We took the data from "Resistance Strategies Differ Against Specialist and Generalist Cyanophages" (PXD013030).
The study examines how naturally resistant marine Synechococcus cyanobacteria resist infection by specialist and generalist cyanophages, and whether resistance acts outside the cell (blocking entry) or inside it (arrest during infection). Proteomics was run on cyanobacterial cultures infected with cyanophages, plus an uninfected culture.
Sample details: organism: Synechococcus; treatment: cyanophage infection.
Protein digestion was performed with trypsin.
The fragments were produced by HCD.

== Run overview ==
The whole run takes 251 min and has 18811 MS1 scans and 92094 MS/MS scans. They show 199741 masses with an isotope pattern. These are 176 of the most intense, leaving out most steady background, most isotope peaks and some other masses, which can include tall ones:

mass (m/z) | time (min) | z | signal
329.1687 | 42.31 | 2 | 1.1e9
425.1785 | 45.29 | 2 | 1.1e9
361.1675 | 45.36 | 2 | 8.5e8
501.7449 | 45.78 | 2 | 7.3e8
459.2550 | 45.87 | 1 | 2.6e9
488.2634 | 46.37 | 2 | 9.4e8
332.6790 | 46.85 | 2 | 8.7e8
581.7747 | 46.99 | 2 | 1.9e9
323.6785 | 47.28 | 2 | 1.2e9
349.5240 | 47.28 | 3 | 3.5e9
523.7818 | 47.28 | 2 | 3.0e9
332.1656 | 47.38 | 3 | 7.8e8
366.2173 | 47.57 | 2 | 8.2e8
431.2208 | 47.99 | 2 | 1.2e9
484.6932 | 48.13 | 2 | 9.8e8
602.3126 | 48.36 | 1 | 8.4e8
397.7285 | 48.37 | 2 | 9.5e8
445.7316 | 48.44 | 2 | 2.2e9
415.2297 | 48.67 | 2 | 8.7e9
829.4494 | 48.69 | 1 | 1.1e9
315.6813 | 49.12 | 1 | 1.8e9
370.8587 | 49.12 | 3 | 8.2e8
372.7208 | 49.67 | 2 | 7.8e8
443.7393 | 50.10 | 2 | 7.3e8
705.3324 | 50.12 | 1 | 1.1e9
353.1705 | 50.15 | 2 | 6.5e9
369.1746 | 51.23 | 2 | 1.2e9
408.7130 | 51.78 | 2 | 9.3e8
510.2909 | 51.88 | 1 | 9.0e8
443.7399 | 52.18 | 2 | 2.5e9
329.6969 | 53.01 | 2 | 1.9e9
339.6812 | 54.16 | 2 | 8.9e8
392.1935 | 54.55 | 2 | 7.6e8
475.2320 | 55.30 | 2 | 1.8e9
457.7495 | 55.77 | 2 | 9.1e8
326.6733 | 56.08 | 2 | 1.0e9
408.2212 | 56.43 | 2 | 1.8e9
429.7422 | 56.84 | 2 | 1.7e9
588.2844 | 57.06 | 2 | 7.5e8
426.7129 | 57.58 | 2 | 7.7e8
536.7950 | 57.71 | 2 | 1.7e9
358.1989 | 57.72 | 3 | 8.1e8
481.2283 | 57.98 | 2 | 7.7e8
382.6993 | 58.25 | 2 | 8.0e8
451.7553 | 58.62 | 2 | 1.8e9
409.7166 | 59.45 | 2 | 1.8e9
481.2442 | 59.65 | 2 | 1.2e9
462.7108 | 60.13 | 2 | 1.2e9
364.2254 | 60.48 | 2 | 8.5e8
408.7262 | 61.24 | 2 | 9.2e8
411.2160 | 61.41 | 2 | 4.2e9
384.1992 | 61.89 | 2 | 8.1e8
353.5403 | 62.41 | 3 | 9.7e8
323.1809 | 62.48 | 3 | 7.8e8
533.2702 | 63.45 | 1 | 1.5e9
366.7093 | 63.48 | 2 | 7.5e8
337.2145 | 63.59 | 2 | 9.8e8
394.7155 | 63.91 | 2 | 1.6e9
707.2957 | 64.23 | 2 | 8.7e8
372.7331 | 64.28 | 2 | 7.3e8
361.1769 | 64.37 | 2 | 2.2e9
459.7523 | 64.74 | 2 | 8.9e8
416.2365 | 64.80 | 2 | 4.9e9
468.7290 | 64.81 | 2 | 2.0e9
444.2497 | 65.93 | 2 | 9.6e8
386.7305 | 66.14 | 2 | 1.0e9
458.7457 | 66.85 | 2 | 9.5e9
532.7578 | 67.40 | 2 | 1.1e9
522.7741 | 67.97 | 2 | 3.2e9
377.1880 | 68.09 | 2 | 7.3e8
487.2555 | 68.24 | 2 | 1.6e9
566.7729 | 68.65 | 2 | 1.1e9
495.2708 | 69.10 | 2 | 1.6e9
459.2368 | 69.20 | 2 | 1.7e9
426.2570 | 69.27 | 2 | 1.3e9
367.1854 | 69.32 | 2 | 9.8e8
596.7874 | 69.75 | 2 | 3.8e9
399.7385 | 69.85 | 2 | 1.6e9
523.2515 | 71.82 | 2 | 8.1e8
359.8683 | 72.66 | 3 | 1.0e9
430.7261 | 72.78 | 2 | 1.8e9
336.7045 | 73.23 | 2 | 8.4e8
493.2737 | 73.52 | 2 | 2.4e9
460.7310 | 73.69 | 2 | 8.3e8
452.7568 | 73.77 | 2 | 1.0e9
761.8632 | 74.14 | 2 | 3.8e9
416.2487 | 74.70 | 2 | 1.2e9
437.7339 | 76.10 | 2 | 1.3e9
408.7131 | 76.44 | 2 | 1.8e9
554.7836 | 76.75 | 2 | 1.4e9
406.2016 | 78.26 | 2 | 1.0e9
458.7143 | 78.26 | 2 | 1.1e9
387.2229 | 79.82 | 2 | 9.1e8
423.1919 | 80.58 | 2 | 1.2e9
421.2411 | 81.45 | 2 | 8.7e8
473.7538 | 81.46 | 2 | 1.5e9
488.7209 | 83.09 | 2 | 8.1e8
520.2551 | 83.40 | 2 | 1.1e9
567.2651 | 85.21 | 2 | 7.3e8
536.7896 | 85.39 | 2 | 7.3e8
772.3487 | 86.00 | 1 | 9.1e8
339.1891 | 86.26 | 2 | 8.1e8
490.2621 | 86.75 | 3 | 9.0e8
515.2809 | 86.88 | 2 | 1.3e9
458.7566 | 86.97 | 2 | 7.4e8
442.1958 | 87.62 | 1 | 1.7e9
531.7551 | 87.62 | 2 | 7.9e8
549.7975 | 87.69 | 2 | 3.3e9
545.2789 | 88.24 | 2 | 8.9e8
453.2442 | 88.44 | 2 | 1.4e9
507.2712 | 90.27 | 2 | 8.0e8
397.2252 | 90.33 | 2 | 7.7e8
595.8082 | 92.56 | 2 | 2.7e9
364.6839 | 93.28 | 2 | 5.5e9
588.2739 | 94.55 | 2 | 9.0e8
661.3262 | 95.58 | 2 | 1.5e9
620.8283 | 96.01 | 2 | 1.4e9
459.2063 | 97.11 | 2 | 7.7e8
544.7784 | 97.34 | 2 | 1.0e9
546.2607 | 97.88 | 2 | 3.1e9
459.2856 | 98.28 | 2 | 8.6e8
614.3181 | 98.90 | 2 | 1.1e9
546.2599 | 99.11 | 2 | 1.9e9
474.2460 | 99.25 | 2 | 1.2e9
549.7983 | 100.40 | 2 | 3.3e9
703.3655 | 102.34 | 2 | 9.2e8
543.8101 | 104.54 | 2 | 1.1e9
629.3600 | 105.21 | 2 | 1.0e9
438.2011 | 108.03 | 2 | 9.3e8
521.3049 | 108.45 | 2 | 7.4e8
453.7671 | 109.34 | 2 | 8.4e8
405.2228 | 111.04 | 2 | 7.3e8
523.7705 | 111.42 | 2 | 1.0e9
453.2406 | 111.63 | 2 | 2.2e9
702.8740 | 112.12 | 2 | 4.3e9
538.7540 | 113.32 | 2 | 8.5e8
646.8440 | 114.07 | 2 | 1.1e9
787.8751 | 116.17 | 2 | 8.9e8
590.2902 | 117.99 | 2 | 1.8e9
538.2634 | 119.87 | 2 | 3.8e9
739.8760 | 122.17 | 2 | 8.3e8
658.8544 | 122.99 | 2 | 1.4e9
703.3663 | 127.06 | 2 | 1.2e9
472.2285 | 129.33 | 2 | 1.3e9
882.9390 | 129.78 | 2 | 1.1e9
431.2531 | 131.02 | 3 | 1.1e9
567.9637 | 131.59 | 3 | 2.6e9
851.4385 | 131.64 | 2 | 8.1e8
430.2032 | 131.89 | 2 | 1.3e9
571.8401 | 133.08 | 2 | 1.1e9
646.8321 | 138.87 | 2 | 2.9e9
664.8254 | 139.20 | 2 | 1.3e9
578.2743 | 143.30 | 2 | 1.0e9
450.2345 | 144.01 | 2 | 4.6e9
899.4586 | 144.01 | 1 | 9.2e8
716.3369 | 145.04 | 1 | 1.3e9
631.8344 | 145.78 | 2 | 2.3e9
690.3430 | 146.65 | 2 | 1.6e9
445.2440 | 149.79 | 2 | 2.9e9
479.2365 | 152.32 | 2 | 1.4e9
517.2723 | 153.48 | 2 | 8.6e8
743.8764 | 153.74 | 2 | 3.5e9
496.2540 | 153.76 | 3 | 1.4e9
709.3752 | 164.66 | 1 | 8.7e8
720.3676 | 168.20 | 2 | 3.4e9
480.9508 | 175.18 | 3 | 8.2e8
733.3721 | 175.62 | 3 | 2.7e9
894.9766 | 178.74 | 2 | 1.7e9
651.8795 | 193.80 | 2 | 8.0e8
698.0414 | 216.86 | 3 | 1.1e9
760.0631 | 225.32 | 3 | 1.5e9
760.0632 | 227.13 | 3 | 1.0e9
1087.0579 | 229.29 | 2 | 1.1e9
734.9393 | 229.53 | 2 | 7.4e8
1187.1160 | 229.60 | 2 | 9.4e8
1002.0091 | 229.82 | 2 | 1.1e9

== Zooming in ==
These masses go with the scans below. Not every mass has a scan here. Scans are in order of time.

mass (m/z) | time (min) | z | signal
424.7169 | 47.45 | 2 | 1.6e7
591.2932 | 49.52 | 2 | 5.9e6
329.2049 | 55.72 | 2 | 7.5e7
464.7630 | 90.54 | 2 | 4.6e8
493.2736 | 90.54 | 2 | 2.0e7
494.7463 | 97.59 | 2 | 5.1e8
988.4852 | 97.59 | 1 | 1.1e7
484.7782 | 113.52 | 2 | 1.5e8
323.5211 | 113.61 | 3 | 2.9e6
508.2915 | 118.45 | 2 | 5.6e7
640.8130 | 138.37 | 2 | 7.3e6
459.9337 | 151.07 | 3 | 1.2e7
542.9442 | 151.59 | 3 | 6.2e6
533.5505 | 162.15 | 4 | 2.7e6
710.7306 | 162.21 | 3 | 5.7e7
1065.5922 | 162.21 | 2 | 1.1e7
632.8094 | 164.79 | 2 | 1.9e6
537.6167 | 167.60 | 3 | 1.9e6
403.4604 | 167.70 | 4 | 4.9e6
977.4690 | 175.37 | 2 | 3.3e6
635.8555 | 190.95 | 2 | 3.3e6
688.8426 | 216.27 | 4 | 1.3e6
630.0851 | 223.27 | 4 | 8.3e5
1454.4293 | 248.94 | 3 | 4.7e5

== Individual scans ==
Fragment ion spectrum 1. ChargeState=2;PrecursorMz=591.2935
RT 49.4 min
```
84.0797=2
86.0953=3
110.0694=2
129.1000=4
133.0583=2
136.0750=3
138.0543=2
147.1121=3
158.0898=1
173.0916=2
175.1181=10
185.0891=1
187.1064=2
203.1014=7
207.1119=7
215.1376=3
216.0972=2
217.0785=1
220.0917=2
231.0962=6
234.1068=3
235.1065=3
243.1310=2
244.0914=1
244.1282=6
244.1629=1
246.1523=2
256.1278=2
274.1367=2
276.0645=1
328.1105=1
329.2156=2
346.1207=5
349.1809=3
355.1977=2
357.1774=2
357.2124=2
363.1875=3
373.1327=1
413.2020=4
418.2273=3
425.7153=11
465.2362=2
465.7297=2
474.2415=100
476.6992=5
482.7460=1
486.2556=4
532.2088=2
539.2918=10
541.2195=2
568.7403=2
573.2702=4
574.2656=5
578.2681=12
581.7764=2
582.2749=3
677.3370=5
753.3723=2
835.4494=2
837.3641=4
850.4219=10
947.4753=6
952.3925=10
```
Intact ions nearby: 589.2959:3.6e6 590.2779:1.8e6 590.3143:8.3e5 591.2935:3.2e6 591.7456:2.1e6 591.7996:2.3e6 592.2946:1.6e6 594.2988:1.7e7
Peak labels:
y1 +R: 175.1181
y2 +A: 246.1523
y7: 753.3723
y8 +P: 850.4219
y8²⁺: 425.7153
y9 +P: 947.4753
y9²⁺: 474.2415
b2 +AY: 235.1065
y1-NH3: 158.0898
y9-NH3²⁺: 465.7297
a2: 207.1119
Imm-H: 110.0694
Imm-Y: 136.0750
Best match: AYPPGQHGQAR
P(correct): 65%

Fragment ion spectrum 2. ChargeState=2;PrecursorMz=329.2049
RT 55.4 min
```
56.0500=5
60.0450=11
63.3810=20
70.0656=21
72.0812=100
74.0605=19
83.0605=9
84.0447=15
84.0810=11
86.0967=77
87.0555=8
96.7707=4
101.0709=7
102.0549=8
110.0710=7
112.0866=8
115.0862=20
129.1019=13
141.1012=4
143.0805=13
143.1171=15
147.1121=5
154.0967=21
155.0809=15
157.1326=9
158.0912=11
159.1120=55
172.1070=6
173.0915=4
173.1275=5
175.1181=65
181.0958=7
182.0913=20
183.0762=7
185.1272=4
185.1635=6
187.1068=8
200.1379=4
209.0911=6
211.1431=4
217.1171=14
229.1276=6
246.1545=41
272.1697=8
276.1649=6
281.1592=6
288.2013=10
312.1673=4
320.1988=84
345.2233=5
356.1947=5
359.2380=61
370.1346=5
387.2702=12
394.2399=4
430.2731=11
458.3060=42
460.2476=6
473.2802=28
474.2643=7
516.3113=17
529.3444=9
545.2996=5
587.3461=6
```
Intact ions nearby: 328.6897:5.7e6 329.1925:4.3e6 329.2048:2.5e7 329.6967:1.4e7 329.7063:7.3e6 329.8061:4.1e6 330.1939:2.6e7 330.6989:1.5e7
Peak labels: nothing assigned
Best match: unidentified

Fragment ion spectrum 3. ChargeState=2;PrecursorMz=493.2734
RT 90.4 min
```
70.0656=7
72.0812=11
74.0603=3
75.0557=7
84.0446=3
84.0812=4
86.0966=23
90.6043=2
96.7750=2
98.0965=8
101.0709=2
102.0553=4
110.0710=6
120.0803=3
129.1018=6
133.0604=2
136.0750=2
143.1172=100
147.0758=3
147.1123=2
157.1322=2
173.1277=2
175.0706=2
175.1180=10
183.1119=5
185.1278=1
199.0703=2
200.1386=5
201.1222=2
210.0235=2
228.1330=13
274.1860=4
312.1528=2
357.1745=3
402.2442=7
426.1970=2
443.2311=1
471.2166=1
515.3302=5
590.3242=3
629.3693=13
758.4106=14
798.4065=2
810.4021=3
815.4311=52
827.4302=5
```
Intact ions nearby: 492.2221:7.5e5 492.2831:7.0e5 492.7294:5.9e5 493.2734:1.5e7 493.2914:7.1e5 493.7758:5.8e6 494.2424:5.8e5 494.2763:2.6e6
Peak labels:
y1 +R: 175.1180
y2 +V: 274.1860
y3 +Q: 402.2442
y4 +I: 515.3302
y5 +N: 629.3693
y6 +E: 758.4106
y7 +G: 815.4311
b2 +(cam)-IG: 228.1330
b3 +E: 357.1745
b4 +N: 471.2166
y7-NH3: 798.4065
a1: 143.1172
a2: 200.1386
Imm-V: 72.0812
Imm-E-H2O: 84.0446
Imm-L/I: 86.0966
Imm-Q: 101.0709
Imm-E: 102.0553
Best match: (cam)-IGENIQVR
P(correct): 60%
Alternatives: (cam)-LGENIQVR, 25%
Leucine and isoleucine cannot be told apart here.

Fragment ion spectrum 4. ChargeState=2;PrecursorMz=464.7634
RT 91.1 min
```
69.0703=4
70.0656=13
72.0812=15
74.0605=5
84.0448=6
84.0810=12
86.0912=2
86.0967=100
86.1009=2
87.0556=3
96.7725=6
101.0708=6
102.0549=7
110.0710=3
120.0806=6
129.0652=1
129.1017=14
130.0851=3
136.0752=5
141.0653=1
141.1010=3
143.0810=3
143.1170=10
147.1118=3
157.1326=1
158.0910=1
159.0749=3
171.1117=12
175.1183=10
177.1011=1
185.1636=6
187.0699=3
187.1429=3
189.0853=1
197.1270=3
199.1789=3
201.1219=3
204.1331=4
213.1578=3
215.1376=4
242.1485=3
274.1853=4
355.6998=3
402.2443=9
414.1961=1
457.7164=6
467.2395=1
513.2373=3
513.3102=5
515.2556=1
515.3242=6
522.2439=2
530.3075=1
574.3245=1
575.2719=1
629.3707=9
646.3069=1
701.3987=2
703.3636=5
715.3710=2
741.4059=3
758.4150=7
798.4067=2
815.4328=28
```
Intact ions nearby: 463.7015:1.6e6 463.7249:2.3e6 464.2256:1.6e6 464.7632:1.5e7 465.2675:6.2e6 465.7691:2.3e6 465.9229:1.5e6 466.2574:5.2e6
Peak labels:
y1 +R: 175.1183
y2 +V: 274.1853
y3 +Q: 402.2443
y4 +I: 515.3242
y5 +N: 629.3707
y6 +E: 758.4150
y7 +G: 815.4328
b2 +IG: 171.1117
b4 +EN: 414.1961
y1-NH3: 158.0910
y7-NH3: 798.4067
a2: 143.1170
int(GE-CO): 159.0749
int(GE): 187.0699
int(IQ): 242.1485
Imm-V: 72.0812
Imm-E-H2O: 84.0448
Imm-L/I: 86.0967
Imm-N: 87.0556
Imm-Q: 101.0708
Imm-E: 102.0549
Best match: IGENIQVR
P(correct): 65%
Alternatives: LGENIQVR, 35%
Leucine and isoleucine cannot be told apart here.

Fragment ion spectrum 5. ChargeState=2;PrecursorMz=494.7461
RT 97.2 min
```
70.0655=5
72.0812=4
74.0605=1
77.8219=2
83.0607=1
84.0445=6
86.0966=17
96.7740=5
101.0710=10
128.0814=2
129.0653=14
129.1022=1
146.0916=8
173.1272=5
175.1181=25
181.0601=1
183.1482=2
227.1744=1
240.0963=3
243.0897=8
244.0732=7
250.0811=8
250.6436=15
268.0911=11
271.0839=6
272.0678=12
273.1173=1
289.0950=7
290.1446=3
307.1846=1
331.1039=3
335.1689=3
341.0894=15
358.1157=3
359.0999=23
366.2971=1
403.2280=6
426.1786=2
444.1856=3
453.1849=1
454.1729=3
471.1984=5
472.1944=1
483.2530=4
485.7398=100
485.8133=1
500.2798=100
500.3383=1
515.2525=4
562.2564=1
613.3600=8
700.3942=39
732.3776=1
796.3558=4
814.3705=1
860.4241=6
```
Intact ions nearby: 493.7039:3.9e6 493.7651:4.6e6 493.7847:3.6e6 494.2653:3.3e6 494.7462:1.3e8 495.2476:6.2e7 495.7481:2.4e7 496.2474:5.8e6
Peak labels:
y1 +R: 175.1181
y2 +D: 290.1446
y3 +L: 403.2280
y4 +P: 500.2798
y4²⁺: 250.6436
y5 +L: 613.3600
y5²⁺: 307.1846
y6 +S: 700.3942
y7 +C(cam): 860.4241
b2 +QC(cam): 289.0950
b7: 814.3705
y2-NH3: 273.1173
y4-NH3: 483.2530
b2-H2O: 271.0839
b2-NH3: 272.0678
b3-H2O: 358.1157
b3-NH3: 359.0999
b4-H2O: 471.1984
b7-H2O: 796.3558
a1: 101.0710
precursor-H2O²⁺: 485.7398
Imm-P: 70.0655
Imm-Q-NH3: 84.0445
Imm-L/I: 86.0966
Best match: QC(cam)SLPLDR
P(correct): 99%

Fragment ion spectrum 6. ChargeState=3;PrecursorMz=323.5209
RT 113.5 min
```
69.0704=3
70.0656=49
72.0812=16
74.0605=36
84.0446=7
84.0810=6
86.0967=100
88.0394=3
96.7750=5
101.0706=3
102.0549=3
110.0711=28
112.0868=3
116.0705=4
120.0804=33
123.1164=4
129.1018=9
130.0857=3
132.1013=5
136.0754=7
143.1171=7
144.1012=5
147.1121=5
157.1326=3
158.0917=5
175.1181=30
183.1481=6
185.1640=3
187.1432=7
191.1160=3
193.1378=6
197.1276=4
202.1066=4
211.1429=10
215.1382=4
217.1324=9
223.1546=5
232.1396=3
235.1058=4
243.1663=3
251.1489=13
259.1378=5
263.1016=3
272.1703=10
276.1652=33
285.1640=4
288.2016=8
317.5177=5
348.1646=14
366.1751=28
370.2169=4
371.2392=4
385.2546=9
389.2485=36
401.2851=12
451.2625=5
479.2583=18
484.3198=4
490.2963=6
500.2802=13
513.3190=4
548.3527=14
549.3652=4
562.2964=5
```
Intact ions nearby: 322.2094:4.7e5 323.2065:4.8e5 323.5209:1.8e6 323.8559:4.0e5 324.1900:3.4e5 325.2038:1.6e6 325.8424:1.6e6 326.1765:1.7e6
Peak labels:
y1 +R: 175.1181
y2 +T: 276.1652
y3 +L: 389.2485
y4 +T: 490.2963
b2 +HL: 251.1489
b3 +D: 366.1751
b4 +L: 479.2583
y1-NH3: 158.0917
y2-NH3: 259.1378
y3-H2O: 371.2392
b3-H2O: 348.1646
b5-H2O: 562.2964
a2: 223.1546
a4: 451.2625
precursor-H2O³⁺: 317.5177
int(LT-CO): 187.1432
int(LT-H2O): 197.1276
int(LT): 215.1382
Imm-T: 74.0605
Imm-L/I: 86.0967
Imm-D: 88.0394
Imm-H: 110.0711
Imm-R-NH3: 112.0868
Best match: HLDLTLTR
P(correct): 99%

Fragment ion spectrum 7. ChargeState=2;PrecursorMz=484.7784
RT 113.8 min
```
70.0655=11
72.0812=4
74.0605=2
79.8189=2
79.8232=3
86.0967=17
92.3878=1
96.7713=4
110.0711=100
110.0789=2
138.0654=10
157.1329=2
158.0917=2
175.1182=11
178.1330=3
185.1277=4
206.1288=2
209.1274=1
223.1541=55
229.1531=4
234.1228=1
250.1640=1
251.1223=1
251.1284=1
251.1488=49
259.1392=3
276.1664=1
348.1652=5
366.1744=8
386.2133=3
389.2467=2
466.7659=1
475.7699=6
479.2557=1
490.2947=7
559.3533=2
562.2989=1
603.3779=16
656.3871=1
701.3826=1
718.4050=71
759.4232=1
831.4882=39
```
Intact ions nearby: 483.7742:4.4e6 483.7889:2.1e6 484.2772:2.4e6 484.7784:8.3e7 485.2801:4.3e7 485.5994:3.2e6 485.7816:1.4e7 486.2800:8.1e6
Same neutral mass as scan 6, at another charge and at about the same time. The peaks in common include that scan's b2, b3, b4, y1, y2, y3 and y4.
Peak labels:
y1 +R: 175.1182
y2 +T: 276.1664
y3 +L: 389.2467
y4 +T: 490.2947
y5 +L: 603.3779
y6 +D: 718.4050
y7 +L: 831.4882
b2 +HL: 251.1488
b3 +D: 366.1744
b4 +L: 479.2557
y1-NH3: 158.0917
y2-NH3: 259.1392
y6-NH3: 701.3826
b3-H2O: 348.1652
b5-H2O: 562.2989
a2: 223.1541
precursor-H2O²⁺: 475.7699
Imm-T: 74.0605
Imm-L/I: 86.0967
Imm-H: 110.0711
Best match: HLDLTLTR
P(correct): 99%

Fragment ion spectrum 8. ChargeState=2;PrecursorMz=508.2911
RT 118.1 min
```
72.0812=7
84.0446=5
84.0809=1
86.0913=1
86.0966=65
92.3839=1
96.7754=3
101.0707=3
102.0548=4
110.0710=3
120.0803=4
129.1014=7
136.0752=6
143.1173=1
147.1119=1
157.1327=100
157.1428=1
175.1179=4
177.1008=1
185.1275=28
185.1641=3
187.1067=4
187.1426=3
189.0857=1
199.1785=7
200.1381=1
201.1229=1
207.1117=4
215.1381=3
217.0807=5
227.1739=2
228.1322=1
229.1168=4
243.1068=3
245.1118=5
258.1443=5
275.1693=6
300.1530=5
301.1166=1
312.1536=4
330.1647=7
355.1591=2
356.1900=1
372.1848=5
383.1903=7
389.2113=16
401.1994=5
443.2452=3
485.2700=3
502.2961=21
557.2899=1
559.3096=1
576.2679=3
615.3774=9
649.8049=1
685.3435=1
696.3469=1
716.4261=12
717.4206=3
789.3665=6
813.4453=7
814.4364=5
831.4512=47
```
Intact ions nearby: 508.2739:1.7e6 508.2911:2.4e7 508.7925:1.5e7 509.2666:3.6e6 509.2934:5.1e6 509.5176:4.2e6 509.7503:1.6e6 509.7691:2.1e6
Peak labels:
y1 +K: 147.1119
y2 +Q: 275.1693
y3 +N: 389.2113
y4 +L: 502.2961
y5 +I: 615.3774
y6 +T: 716.4261
y7 +D: 831.4512
b2 +AI: 185.1275
b3 +D: 300.1530
b4 +T: 401.1994
y1-H2O: 129.1014
y2-NH3: 258.1443
y3-NH3: 372.1848
y4-NH3: 485.2700
y7-H2O: 813.4453
b4-H2O: 383.1903
a2: 157.1327
int(TI-CO): 187.1426
int(DT-CO): 189.0857
int(IL-CO): 199.1785
int(LN-CO): 200.1381
int(ID-CO): 201.1229
int(TI): 215.1381
int(DT): 217.0807
int(IL): 227.1739
int(LN): 228.1322
int(ID): 229.1168
int(NQ): 243.1068
int(IDT-H2O): 312.1536
int(IDT): 330.1647
int(LNQ): 356.1900
int(IDTI): 443.2452
Imm-Q-NH3: 84.0446
Imm-K-NH3: 84.0809
Imm-L/I: 86.0966
Imm-Q: 101.0707
Best match: AIDTILNQK
P(correct): 50%
Alternatives: AIDTIINQK, 50%
Leucine and isoleucine cannot be told apart here.

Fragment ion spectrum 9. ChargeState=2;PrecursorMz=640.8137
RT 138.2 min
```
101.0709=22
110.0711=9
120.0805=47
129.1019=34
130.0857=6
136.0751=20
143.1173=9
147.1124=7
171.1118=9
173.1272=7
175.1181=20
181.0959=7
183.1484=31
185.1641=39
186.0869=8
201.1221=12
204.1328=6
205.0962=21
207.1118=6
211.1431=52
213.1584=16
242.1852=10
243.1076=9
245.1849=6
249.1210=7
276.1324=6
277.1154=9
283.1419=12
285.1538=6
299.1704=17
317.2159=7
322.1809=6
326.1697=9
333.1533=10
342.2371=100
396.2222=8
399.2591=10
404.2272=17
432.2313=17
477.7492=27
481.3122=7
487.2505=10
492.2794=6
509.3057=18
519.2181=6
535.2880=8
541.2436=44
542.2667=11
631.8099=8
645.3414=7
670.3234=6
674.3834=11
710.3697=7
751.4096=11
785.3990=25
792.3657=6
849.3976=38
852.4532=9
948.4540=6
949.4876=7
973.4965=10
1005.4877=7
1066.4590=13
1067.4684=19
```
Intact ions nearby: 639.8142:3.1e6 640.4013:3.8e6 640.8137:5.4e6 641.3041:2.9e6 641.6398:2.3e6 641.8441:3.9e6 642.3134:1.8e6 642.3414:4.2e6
Peak labels:
y1 +R: 175.1181
y3 +AW: 432.2313
y5 +NV: 645.3414
y9: 1005.4877
b2 +FG: 205.0962
b3 +A: 276.1324
b4 +G: 333.1533
y7-CH4SO: 785.3990
precursor-H2O²⁺: 631.8099
Imm-F: 120.0805
Best match: FGAGVGM(ox)NVAWR
P(correct): 95%

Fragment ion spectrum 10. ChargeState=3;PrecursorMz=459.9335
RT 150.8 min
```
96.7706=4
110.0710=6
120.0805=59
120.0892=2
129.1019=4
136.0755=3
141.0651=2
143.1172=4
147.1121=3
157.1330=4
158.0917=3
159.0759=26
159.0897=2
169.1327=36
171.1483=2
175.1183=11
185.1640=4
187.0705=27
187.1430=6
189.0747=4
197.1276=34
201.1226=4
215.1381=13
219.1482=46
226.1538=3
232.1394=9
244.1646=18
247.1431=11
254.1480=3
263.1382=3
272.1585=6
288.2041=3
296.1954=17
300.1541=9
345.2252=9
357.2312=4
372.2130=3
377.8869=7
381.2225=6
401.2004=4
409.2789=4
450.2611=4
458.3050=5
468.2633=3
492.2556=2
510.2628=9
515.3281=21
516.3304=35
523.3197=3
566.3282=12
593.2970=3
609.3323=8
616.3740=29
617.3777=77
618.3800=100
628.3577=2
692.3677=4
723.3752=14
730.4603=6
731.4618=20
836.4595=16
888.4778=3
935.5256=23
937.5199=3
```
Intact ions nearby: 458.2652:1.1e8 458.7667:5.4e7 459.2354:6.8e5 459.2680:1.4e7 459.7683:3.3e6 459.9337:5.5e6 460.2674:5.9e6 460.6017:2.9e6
Peak labels: nothing assigned
Best match: no confident match

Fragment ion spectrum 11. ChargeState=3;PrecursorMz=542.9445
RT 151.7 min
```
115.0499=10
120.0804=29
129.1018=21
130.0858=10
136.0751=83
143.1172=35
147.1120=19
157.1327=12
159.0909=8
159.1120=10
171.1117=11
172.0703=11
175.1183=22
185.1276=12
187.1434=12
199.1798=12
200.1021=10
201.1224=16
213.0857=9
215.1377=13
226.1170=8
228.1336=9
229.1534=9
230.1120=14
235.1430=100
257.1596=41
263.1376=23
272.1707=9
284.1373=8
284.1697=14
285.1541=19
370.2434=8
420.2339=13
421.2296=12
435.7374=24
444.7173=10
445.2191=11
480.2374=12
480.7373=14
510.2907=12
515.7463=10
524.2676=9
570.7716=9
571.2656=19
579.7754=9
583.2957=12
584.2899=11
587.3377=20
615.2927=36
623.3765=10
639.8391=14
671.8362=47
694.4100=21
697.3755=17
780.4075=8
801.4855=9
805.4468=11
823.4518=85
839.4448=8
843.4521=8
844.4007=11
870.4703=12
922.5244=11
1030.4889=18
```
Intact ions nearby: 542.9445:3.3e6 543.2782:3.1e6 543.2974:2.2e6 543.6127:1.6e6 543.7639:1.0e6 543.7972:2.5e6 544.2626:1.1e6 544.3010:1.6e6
Peak labels:
y1 +K: 147.1120
y2 +H: 284.1697
y3 +H: 421.2296
y4 +Y: 584.2899
y5 +L: 697.3755
y6 +M(ox): 844.4007
y7 +W: 1030.4889
y7²⁺: 515.7463
y8²⁺ +Q: 579.7754
y9²⁺ +A: 615.2927
y10²⁺ +L: 671.8362
b2 +GG: 115.0499
b3 +G: 172.0703
b4 +I: 285.1541
y1-H2O: 129.1018
y1-NH3: 130.0858
y4-NH3²⁺: 284.1373
y6-CH4SO: 780.4075
y8-NH3²⁺: 571.2656
y9-CH4SO²⁺: 583.2957
y10-CH4SO²⁺: 639.8391
a4: 257.1596
int(GGI): 228.1336
Imm-Y: 136.0751
Imm-W: 159.0909
Best match: GGGILAQWM(ox)LYHHK
P(correct): 65%
Alternatives: GGGIIAQWM(ox)LYHHK, 35%
Leucine and isoleucine cannot be told apart here.

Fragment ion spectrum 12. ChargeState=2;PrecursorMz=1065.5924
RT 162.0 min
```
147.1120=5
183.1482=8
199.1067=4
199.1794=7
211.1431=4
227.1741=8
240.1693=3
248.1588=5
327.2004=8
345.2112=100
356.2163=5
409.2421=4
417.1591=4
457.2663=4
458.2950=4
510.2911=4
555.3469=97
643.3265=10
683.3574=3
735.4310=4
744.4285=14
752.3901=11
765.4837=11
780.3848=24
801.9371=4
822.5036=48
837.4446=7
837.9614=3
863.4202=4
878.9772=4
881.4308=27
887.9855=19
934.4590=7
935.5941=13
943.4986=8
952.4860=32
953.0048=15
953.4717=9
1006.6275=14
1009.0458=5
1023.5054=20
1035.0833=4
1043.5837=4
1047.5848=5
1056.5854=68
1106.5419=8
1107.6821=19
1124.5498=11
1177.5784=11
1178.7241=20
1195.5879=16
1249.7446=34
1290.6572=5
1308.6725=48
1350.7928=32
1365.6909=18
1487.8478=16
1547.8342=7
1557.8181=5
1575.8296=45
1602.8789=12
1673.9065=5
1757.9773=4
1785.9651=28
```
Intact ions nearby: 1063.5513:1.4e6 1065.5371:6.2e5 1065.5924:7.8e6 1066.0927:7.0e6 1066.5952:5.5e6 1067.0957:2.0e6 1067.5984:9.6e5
Peak labels:
y1 +K: 147.1120
y2 +T: 248.1588
y3 +P: 345.2112
y4 +L: 458.2950
y5 +P: 555.3469
y7 +PI: 765.4837
y8 +G: 822.5036
y9 +I: 935.5941
y10 +A: 1006.6275
y13 +AAT: 1249.7446
y14 +T: 1350.7928
y15 +H: 1487.8478
y15²⁺: 744.4285
y16 +D: 1602.8789
y16²⁺: 801.9371
y17 +A: 1673.9065
y18²⁺ +T: 887.9855
y20²⁺ +IE: 1009.0458
b2 +II: 227.1741
b3 +E: 356.2163
b4 +T: 457.2663
b6 +AD: 643.3265
b7 +H: 780.3848
b8 +T: 881.4308
b10 +AA: 1023.5054
b11 +T: 1124.5498
b12 +A: 1195.5879
b13 +I: 1308.6725
b14 +G: 1365.6909
b14²⁺: 683.3574
b16 +PI: 1575.8296
b18 +PL: 1785.9651
y3-H2O: 327.2004
y18-H2O²⁺: 878.9772
y19-H2O²⁺: 943.4986
b5-H2O: 510.2911
b8-H2O: 863.4202
b9-H2O: 934.4590
b11-H2O: 1106.5419
b12-H2O: 1177.5784
b13-H2O: 1290.6572
b16-H2O: 1557.8181
a2: 199.1794
a7: 752.3901
a16: 1547.8342
a18: 1757.9773
precursor-H2O²⁺: 1056.5854
int(PI-CO): 183.1482
int(PT): 199.1067
int(PI): 211.1431
int(PLPT): 409.2421
int(ETAD): 417.1591
Best match: IIETADHTAATAIGPIPLPTK
P(correct): 99%

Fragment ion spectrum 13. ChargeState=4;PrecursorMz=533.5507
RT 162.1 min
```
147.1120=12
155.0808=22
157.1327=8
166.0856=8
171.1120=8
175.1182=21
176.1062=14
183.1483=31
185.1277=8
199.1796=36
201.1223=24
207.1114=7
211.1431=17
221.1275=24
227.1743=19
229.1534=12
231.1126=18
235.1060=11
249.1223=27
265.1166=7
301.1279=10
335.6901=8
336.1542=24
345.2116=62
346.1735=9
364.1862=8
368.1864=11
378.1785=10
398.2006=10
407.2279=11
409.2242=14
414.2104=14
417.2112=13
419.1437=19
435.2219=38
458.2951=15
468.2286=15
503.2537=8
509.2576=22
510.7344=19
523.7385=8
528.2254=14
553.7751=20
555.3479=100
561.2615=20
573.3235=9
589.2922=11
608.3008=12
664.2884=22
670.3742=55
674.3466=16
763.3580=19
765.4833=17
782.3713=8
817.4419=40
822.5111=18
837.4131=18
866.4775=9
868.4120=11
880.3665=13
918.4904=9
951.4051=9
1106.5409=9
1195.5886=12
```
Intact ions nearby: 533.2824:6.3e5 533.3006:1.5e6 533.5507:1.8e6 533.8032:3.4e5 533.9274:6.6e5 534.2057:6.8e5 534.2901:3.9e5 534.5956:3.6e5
Peak labels:
y1 +K: 147.1120
y3 +PT: 345.2116
y4 +L: 458.2951
y5 +P: 555.3479
y7 +PI: 765.4833
y8 +G: 822.5111
b2 +II: 227.1743
b12: 1195.5886
b10-H2O²⁺: 503.2537
b11-H2O: 1106.5409
b11-H2O²⁺: 553.7751
b12-H2O²⁺: 589.2922
b14-H2O²⁺: 674.3466
a2: 199.1796
Best match: IIETADHTAATAIGPIPLPTK selected as M+1
P(correct): 90%

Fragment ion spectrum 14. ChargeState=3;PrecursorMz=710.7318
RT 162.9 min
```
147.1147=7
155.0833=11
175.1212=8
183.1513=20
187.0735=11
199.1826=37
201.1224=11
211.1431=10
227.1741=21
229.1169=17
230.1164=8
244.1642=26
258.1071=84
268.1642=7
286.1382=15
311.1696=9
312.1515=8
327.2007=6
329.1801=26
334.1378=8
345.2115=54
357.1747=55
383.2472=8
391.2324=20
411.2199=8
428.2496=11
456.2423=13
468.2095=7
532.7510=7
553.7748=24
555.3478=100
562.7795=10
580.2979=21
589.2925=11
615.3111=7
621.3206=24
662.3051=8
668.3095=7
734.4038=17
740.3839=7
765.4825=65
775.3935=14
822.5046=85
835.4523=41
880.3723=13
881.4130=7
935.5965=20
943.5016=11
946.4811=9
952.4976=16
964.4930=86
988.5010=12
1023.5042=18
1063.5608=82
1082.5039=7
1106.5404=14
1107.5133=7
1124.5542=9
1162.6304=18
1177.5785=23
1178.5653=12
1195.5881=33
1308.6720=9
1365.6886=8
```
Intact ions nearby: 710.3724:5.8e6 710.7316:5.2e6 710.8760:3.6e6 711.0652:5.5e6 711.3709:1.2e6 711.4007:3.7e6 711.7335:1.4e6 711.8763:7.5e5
Same neutral mass as scan 12, in a different charge state. Shared peaks include scan 12's b11, b12, b13, b14, y3, y5, y7 and y8.
Peak labels:
y3 +PTK: 345.2115
y5 +PL: 555.3478
y7 +PI: 765.4825
y7²⁺: 383.2472
y8 +G: 822.5046
y19²⁺: 952.4976
b2 +II: 227.1741
b10: 1023.5042
b11 +T: 1124.5542
b11²⁺: 562.7795
b12 +A: 1195.5881
b13 +I: 1308.6720
b14 +G: 1365.6886
y3-H2O: 327.2007
y19-H2O²⁺: 943.5016
b11-H2O: 1106.5404
b11-H2O²⁺: 553.7748
b12-H2O: 1177.5785
b12-H2O²⁺: 589.2925
int(PI): 211.1431
int(IGP): 268.1642
Best match: IIETADHTAATAIGPIPLPTK
P(correct): 90%

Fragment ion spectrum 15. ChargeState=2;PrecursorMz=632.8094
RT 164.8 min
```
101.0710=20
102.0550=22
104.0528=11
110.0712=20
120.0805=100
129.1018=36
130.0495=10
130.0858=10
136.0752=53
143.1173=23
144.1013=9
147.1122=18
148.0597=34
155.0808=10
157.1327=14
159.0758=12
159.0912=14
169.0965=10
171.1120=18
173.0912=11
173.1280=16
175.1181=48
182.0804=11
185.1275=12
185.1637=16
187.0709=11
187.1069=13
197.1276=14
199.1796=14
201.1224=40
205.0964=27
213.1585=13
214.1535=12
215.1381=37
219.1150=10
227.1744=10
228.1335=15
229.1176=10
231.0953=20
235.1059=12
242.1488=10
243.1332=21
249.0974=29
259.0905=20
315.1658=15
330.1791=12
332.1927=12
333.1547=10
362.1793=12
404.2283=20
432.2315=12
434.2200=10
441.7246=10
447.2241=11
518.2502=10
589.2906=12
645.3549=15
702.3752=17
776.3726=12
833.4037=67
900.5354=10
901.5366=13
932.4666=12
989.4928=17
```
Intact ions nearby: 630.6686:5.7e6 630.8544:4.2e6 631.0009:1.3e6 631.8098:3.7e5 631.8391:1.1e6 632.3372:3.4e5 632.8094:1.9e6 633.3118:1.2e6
Against scan 9, this peptide measures about 16.01 Da lighter. Shared peaks include that scan's b2, b4, y1 and y5. Moved by the same mass: scan 9's y9 to 989.4928.
Peak labels:
y1 +R: 175.1181
y5: 645.3549
y6 +M: 776.3726
y8 +VG: 932.4666
y9 +G: 989.4928
b2 +FG: 205.0964
b4 +AG: 333.1547
b5 +V: 432.2315
b9: 833.4037
a5: 404.2283
int(AGV): 228.1335
Imm-M: 104.0528
Imm-F: 120.0805
Imm-W: 159.0912
Best match: FGAGVGMNVAWR
P(correct): 90%

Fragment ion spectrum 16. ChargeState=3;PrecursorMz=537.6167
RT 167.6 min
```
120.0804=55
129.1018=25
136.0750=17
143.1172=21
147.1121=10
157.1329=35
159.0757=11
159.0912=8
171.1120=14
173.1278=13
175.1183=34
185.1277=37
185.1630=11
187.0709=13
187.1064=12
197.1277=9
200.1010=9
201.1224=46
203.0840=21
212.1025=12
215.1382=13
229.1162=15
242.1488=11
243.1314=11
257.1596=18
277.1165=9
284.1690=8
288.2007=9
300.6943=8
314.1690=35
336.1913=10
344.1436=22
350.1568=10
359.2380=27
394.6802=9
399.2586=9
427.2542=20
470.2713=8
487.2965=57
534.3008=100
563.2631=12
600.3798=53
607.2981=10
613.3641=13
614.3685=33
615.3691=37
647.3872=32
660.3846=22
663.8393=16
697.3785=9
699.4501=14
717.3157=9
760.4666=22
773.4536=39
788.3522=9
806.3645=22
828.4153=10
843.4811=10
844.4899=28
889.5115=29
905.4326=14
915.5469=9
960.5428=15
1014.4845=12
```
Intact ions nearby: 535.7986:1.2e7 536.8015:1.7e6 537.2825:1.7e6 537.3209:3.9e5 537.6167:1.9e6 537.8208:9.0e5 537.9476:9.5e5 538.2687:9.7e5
Peak labels:
y1 +K: 147.1121
y2 +H: 284.1690
y5 +LYH: 697.3785
y6 +M: 828.4153
y7 +W: 1014.4845
y9²⁺ +AQ: 607.2981
y10²⁺ +L: 663.8393
y1-H2O: 129.1018
y8-NH3²⁺: 563.2631
Imm-Y: 136.0750
Imm-W: 159.0912
Best match: GGGILAQWMLYHHK
P(correct): 60%
Alternatives: GGGIIAQWMLYHHK, 30%
Leucine and isoleucine cannot be told apart here.

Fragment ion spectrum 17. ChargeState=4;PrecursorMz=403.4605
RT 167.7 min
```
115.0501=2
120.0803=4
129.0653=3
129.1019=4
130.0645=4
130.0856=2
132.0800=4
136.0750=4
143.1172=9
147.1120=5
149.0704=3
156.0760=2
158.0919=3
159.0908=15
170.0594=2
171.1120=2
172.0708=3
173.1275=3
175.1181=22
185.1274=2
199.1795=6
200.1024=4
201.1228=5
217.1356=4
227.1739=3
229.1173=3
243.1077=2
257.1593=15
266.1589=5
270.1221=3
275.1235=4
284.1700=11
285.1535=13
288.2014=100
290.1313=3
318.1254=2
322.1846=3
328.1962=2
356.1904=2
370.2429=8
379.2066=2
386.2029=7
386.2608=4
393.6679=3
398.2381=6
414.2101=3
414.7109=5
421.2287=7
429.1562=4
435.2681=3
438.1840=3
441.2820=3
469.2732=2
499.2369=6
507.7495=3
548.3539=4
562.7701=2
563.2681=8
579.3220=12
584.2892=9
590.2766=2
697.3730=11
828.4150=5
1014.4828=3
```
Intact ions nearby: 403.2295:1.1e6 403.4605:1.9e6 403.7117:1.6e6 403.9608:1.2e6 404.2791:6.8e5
Peak labels:
y1 +K: 147.1120
y2 +H: 284.1700
y3 +H: 421.2287
y4 +Y: 584.2892
y5 +L: 697.3730
y6 +M: 828.4150
y6²⁺: 414.7109
y7 +W: 1014.4828
y7²⁺: 507.7495
b2 +GG: 115.0501
b3 +G: 172.0708
b4 +I: 285.1535
b5 +L: 398.2381
b6 +A: 469.2732
y1-H2O: 129.1019
y1-NH3: 130.0856
y2-H2O: 266.1589
y7-NH3²⁺: 499.2369
y8-NH3²⁺: 563.2681
b7-H2O: 579.3220
a4: 257.1593
a5: 370.2429
a6: 441.2820
int(LYH): 414.2101
int(YHH): 438.1840
Imm-Y: 136.0750
Imm-W: 159.0908
Best match: GGGILAQWMLYHHK
P(correct): 65%
Alternatives: GGGIIAQWMLYHHK, 35%
Leucine and isoleucine cannot be told apart here.

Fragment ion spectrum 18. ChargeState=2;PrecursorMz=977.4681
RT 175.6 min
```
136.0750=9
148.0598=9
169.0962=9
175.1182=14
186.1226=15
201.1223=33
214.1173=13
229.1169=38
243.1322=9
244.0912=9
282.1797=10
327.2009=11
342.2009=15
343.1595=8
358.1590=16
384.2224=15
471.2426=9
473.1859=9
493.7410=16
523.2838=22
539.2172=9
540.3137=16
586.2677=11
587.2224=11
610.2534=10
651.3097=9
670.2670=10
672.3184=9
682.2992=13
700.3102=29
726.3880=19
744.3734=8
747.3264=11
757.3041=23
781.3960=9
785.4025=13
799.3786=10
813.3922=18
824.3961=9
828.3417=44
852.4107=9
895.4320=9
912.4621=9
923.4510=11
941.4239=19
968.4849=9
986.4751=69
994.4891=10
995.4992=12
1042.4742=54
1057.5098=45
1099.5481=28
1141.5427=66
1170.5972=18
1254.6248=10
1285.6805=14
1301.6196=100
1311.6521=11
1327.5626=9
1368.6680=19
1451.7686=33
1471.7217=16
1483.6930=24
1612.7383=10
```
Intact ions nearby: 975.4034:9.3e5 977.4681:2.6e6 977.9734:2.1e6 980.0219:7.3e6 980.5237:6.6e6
Peak labels:
y1 +E: 148.0598
y8: 757.3041
y9 +A: 828.3417
y10 +I: 941.4239
y11 +T: 1042.4742
y12 +V: 1141.5427
y13 +I: 1254.6248
y14 +G: 1311.6521
y15 +G: 1368.6680
y16 +D: 1483.6930
y17 +E: 1612.7383
b2 +ID: 229.1169
b3 +I: 342.2009
b4 +E: 471.2426
b5 +D: 586.2677
b7 +GG: 700.3102
b8 +I: 813.3922
b9 +V: 912.4621
y4-H2O: 343.1595
b7-H2O: 682.2992
b10-H2O: 995.4992
a2: 201.1223
a7: 672.3184
a8: 785.4025
int(AAA): 214.1173
int(IE): 243.1322
int(DGA): 244.0912
int(GGIV): 327.2009
int(DIE): 358.1590
int(DIED): 473.1859
Best match: IDIEDGGIVTIASHDGAAAE
P(correct): 99%

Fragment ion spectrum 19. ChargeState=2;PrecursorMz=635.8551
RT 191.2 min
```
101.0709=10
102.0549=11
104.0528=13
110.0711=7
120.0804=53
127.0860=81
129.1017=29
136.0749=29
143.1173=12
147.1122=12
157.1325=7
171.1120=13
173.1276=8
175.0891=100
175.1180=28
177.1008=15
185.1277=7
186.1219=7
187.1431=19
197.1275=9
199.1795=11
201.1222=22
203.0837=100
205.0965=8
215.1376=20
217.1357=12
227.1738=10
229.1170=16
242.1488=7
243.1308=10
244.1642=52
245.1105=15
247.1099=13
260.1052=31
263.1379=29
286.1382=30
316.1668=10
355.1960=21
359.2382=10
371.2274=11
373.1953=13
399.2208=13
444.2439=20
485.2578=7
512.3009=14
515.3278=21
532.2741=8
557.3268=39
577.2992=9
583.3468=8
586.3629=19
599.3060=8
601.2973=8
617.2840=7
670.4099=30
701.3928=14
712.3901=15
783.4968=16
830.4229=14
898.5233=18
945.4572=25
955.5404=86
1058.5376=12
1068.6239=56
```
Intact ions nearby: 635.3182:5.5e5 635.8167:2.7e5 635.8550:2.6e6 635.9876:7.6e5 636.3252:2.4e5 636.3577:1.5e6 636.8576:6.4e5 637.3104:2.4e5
Peak labels:
y1 +K: 147.1122
y2 +P: 244.1642
y4 +AE: 444.2439
y5 +L: 557.3268
y6 +I: 670.4099
y7 +L: 783.4968
y8 +D: 898.5233
y9 +G: 955.5404
y10 +L: 1068.6239
b2 +AM: 203.0837
b3 +L: 316.1668
b6 +GDL: 601.2973
y1-H2O: 129.1017
y3-H2O: 355.1960
a2: 175.0891
int(LG-CO): 143.1173
int(LA-CO): 157.1325
int(LG): 171.1120
int(LA): 185.1277
int(LI-CO): 199.1795
int(DL-CO): 201.1222
int(LI): 227.1738
int(DL): 229.1170
int(LGD): 286.1382
int(LGDL): 399.2208
Imm-E: 102.0549
Imm-M: 104.0528
Best match: AMLGDLILAEPK
P(correct): 35%
Alternatives: AMLGDIIIAEPK, 30%; AMLGDLIIAEPK, 30%
Leucine and isoleucine cannot be told apart here.

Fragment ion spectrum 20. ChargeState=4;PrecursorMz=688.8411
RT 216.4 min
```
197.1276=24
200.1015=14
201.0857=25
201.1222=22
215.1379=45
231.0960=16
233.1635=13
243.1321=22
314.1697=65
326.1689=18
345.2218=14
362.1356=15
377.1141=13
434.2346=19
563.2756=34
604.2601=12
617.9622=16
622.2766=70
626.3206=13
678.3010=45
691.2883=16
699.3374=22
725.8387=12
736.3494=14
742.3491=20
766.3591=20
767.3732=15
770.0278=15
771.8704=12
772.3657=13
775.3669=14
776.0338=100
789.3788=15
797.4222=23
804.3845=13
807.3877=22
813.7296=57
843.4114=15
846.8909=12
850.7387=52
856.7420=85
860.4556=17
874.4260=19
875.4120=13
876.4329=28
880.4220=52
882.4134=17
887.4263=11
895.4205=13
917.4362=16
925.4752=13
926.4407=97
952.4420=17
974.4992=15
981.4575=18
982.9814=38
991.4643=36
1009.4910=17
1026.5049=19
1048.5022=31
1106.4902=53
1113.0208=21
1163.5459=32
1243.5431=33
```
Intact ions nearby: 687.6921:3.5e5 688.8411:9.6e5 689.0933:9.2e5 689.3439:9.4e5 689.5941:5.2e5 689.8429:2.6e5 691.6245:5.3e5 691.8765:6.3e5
Peak labels:
y4: 434.2346
y5 +E: 563.2756
y6 +D: 678.3010
y8 +VV: 876.4329
y9 +D: 991.4643
y10 +D: 1106.4902
y11 +H: 1243.5431
y11²⁺: 622.2766
y14²⁺ +SLV: 771.8704
y15²⁺ +A: 807.3877
y17²⁺ +HT: 926.4407
y17³⁺: 617.9622
y18²⁺ +I: 982.9814
y19²⁺ +M: 1048.5022
y19³⁺: 699.3374
y20²⁺ +E: 1113.0208
y20³⁺: 742.3491
y21²⁺ +T: 1163.5459
y21³⁺: 776.0338
y22³⁺ +I: 813.7296
y23³⁺ +E: 856.7420
y24³⁺ +A: 880.4220
b3 +LAE: 314.1697
y17-H2O²⁺: 917.4362
int(IT-H2O): 197.1276
int(AE): 201.0857
int(SL): 201.1222
int(IT): 215.1379
int(TE): 231.0960
int(EI): 243.1321
int(TEM): 362.1356
y14²⁺ isotope: 772.3657
Best match: LAEITEMIHTASLVHDDVVDEASTR
P(correct): 99%

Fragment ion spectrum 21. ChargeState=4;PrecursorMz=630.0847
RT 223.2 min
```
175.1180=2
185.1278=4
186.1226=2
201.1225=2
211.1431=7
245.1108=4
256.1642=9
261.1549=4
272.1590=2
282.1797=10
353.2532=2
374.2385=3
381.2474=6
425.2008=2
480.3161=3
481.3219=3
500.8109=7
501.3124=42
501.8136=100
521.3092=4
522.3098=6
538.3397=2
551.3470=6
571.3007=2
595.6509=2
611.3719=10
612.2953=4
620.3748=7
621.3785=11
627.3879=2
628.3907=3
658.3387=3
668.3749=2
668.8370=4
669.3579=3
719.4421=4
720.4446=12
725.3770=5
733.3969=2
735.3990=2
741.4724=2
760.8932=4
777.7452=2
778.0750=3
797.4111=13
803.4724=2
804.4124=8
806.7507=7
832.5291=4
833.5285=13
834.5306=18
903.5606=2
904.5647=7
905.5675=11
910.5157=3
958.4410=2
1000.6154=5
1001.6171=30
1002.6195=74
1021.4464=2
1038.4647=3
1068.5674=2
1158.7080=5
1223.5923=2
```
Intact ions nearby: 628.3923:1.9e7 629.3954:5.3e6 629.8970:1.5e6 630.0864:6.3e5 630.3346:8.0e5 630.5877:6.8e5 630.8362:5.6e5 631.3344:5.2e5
Peak labels:
y3 +YDK: 425.2008
y8: 1038.4647
y9 +K(cam): 1223.5923
y9²⁺: 612.2953
y10²⁺ +L: 668.8370
y11²⁺ +I: 725.3770
y12²⁺ +A: 760.8932
y13²⁺ +S: 804.4124
y19³⁺: 777.7452
y20³⁺ +S: 806.7507
b6: 668.3749
b7 +E: 797.4111
b10 +ISA: 1068.5674
y2-NH3: 245.1108
y8-NH3: 1021.4464
b3-H2O: 282.1797
y19³⁺ isotope: 778.0750
Best match: VSIRPDEISAILK(cam)QQIEDYDK
P(correct): 40%

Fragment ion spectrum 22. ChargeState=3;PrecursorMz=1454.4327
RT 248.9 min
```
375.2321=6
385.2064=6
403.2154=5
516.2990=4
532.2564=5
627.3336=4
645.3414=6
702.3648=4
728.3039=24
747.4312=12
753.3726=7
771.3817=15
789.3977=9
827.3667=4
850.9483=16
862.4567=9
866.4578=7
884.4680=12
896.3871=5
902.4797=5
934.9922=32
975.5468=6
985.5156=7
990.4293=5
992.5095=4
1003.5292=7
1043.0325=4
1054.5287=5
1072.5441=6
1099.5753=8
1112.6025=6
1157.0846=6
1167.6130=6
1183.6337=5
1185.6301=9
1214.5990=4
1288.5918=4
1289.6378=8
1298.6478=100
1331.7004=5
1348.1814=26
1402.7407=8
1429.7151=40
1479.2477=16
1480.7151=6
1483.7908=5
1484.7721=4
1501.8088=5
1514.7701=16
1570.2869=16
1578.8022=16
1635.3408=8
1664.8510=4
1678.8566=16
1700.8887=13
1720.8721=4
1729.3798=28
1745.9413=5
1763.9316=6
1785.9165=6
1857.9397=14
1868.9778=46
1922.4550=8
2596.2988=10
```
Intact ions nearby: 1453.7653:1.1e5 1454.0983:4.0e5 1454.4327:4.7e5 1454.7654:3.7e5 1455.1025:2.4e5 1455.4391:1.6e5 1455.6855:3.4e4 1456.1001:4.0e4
Peak labels: nothing assigned
Best match: not identified

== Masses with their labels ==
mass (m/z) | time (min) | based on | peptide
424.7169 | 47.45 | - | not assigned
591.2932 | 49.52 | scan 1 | AYPPGQHGQAR (uncertain)
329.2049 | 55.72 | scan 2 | not assigned
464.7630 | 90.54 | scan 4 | IGENIQVR (I or L uncertain)
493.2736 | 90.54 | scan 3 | (cam)-IGENIQVR (I or L uncertain)
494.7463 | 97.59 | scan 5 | QC(cam)SLPLDR
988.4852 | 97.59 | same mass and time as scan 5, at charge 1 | QC(cam)SLPLDR
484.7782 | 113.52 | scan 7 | HLDLTLTR
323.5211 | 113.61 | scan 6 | HLDLTLTR
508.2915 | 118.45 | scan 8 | AIDTILNQK (I or L uncertain)
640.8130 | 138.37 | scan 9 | FGAGVGM(ox)NVAWR
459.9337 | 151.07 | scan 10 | not assigned
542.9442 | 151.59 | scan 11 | GGGILAQWM(ox)LYHHK (I or L uncertain)
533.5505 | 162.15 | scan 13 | IIETADHTAATAIGPIPLPTK selected as M+1
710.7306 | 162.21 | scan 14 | IIETADHTAATAIGPIPLPTK
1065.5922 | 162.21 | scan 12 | IIETADHTAATAIGPIPLPTK
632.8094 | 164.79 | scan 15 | FGAGVGMNVAWR
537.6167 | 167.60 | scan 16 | GGGILAQWMLYHHK (I or L uncertain)
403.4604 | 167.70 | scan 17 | GGGILAQWMLYHHK (I or L uncertain)
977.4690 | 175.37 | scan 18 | IDIEDGGIVTIASHDGAAAE
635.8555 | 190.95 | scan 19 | AMLGDLILAEPK (I or L uncertain)
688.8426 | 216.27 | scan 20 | LAEITEMIHTASLVHDDVVDEASTR
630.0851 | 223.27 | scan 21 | VSIRPDEISAILK(cam)QQIEDYDK (only a guess)
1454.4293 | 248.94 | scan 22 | not assigned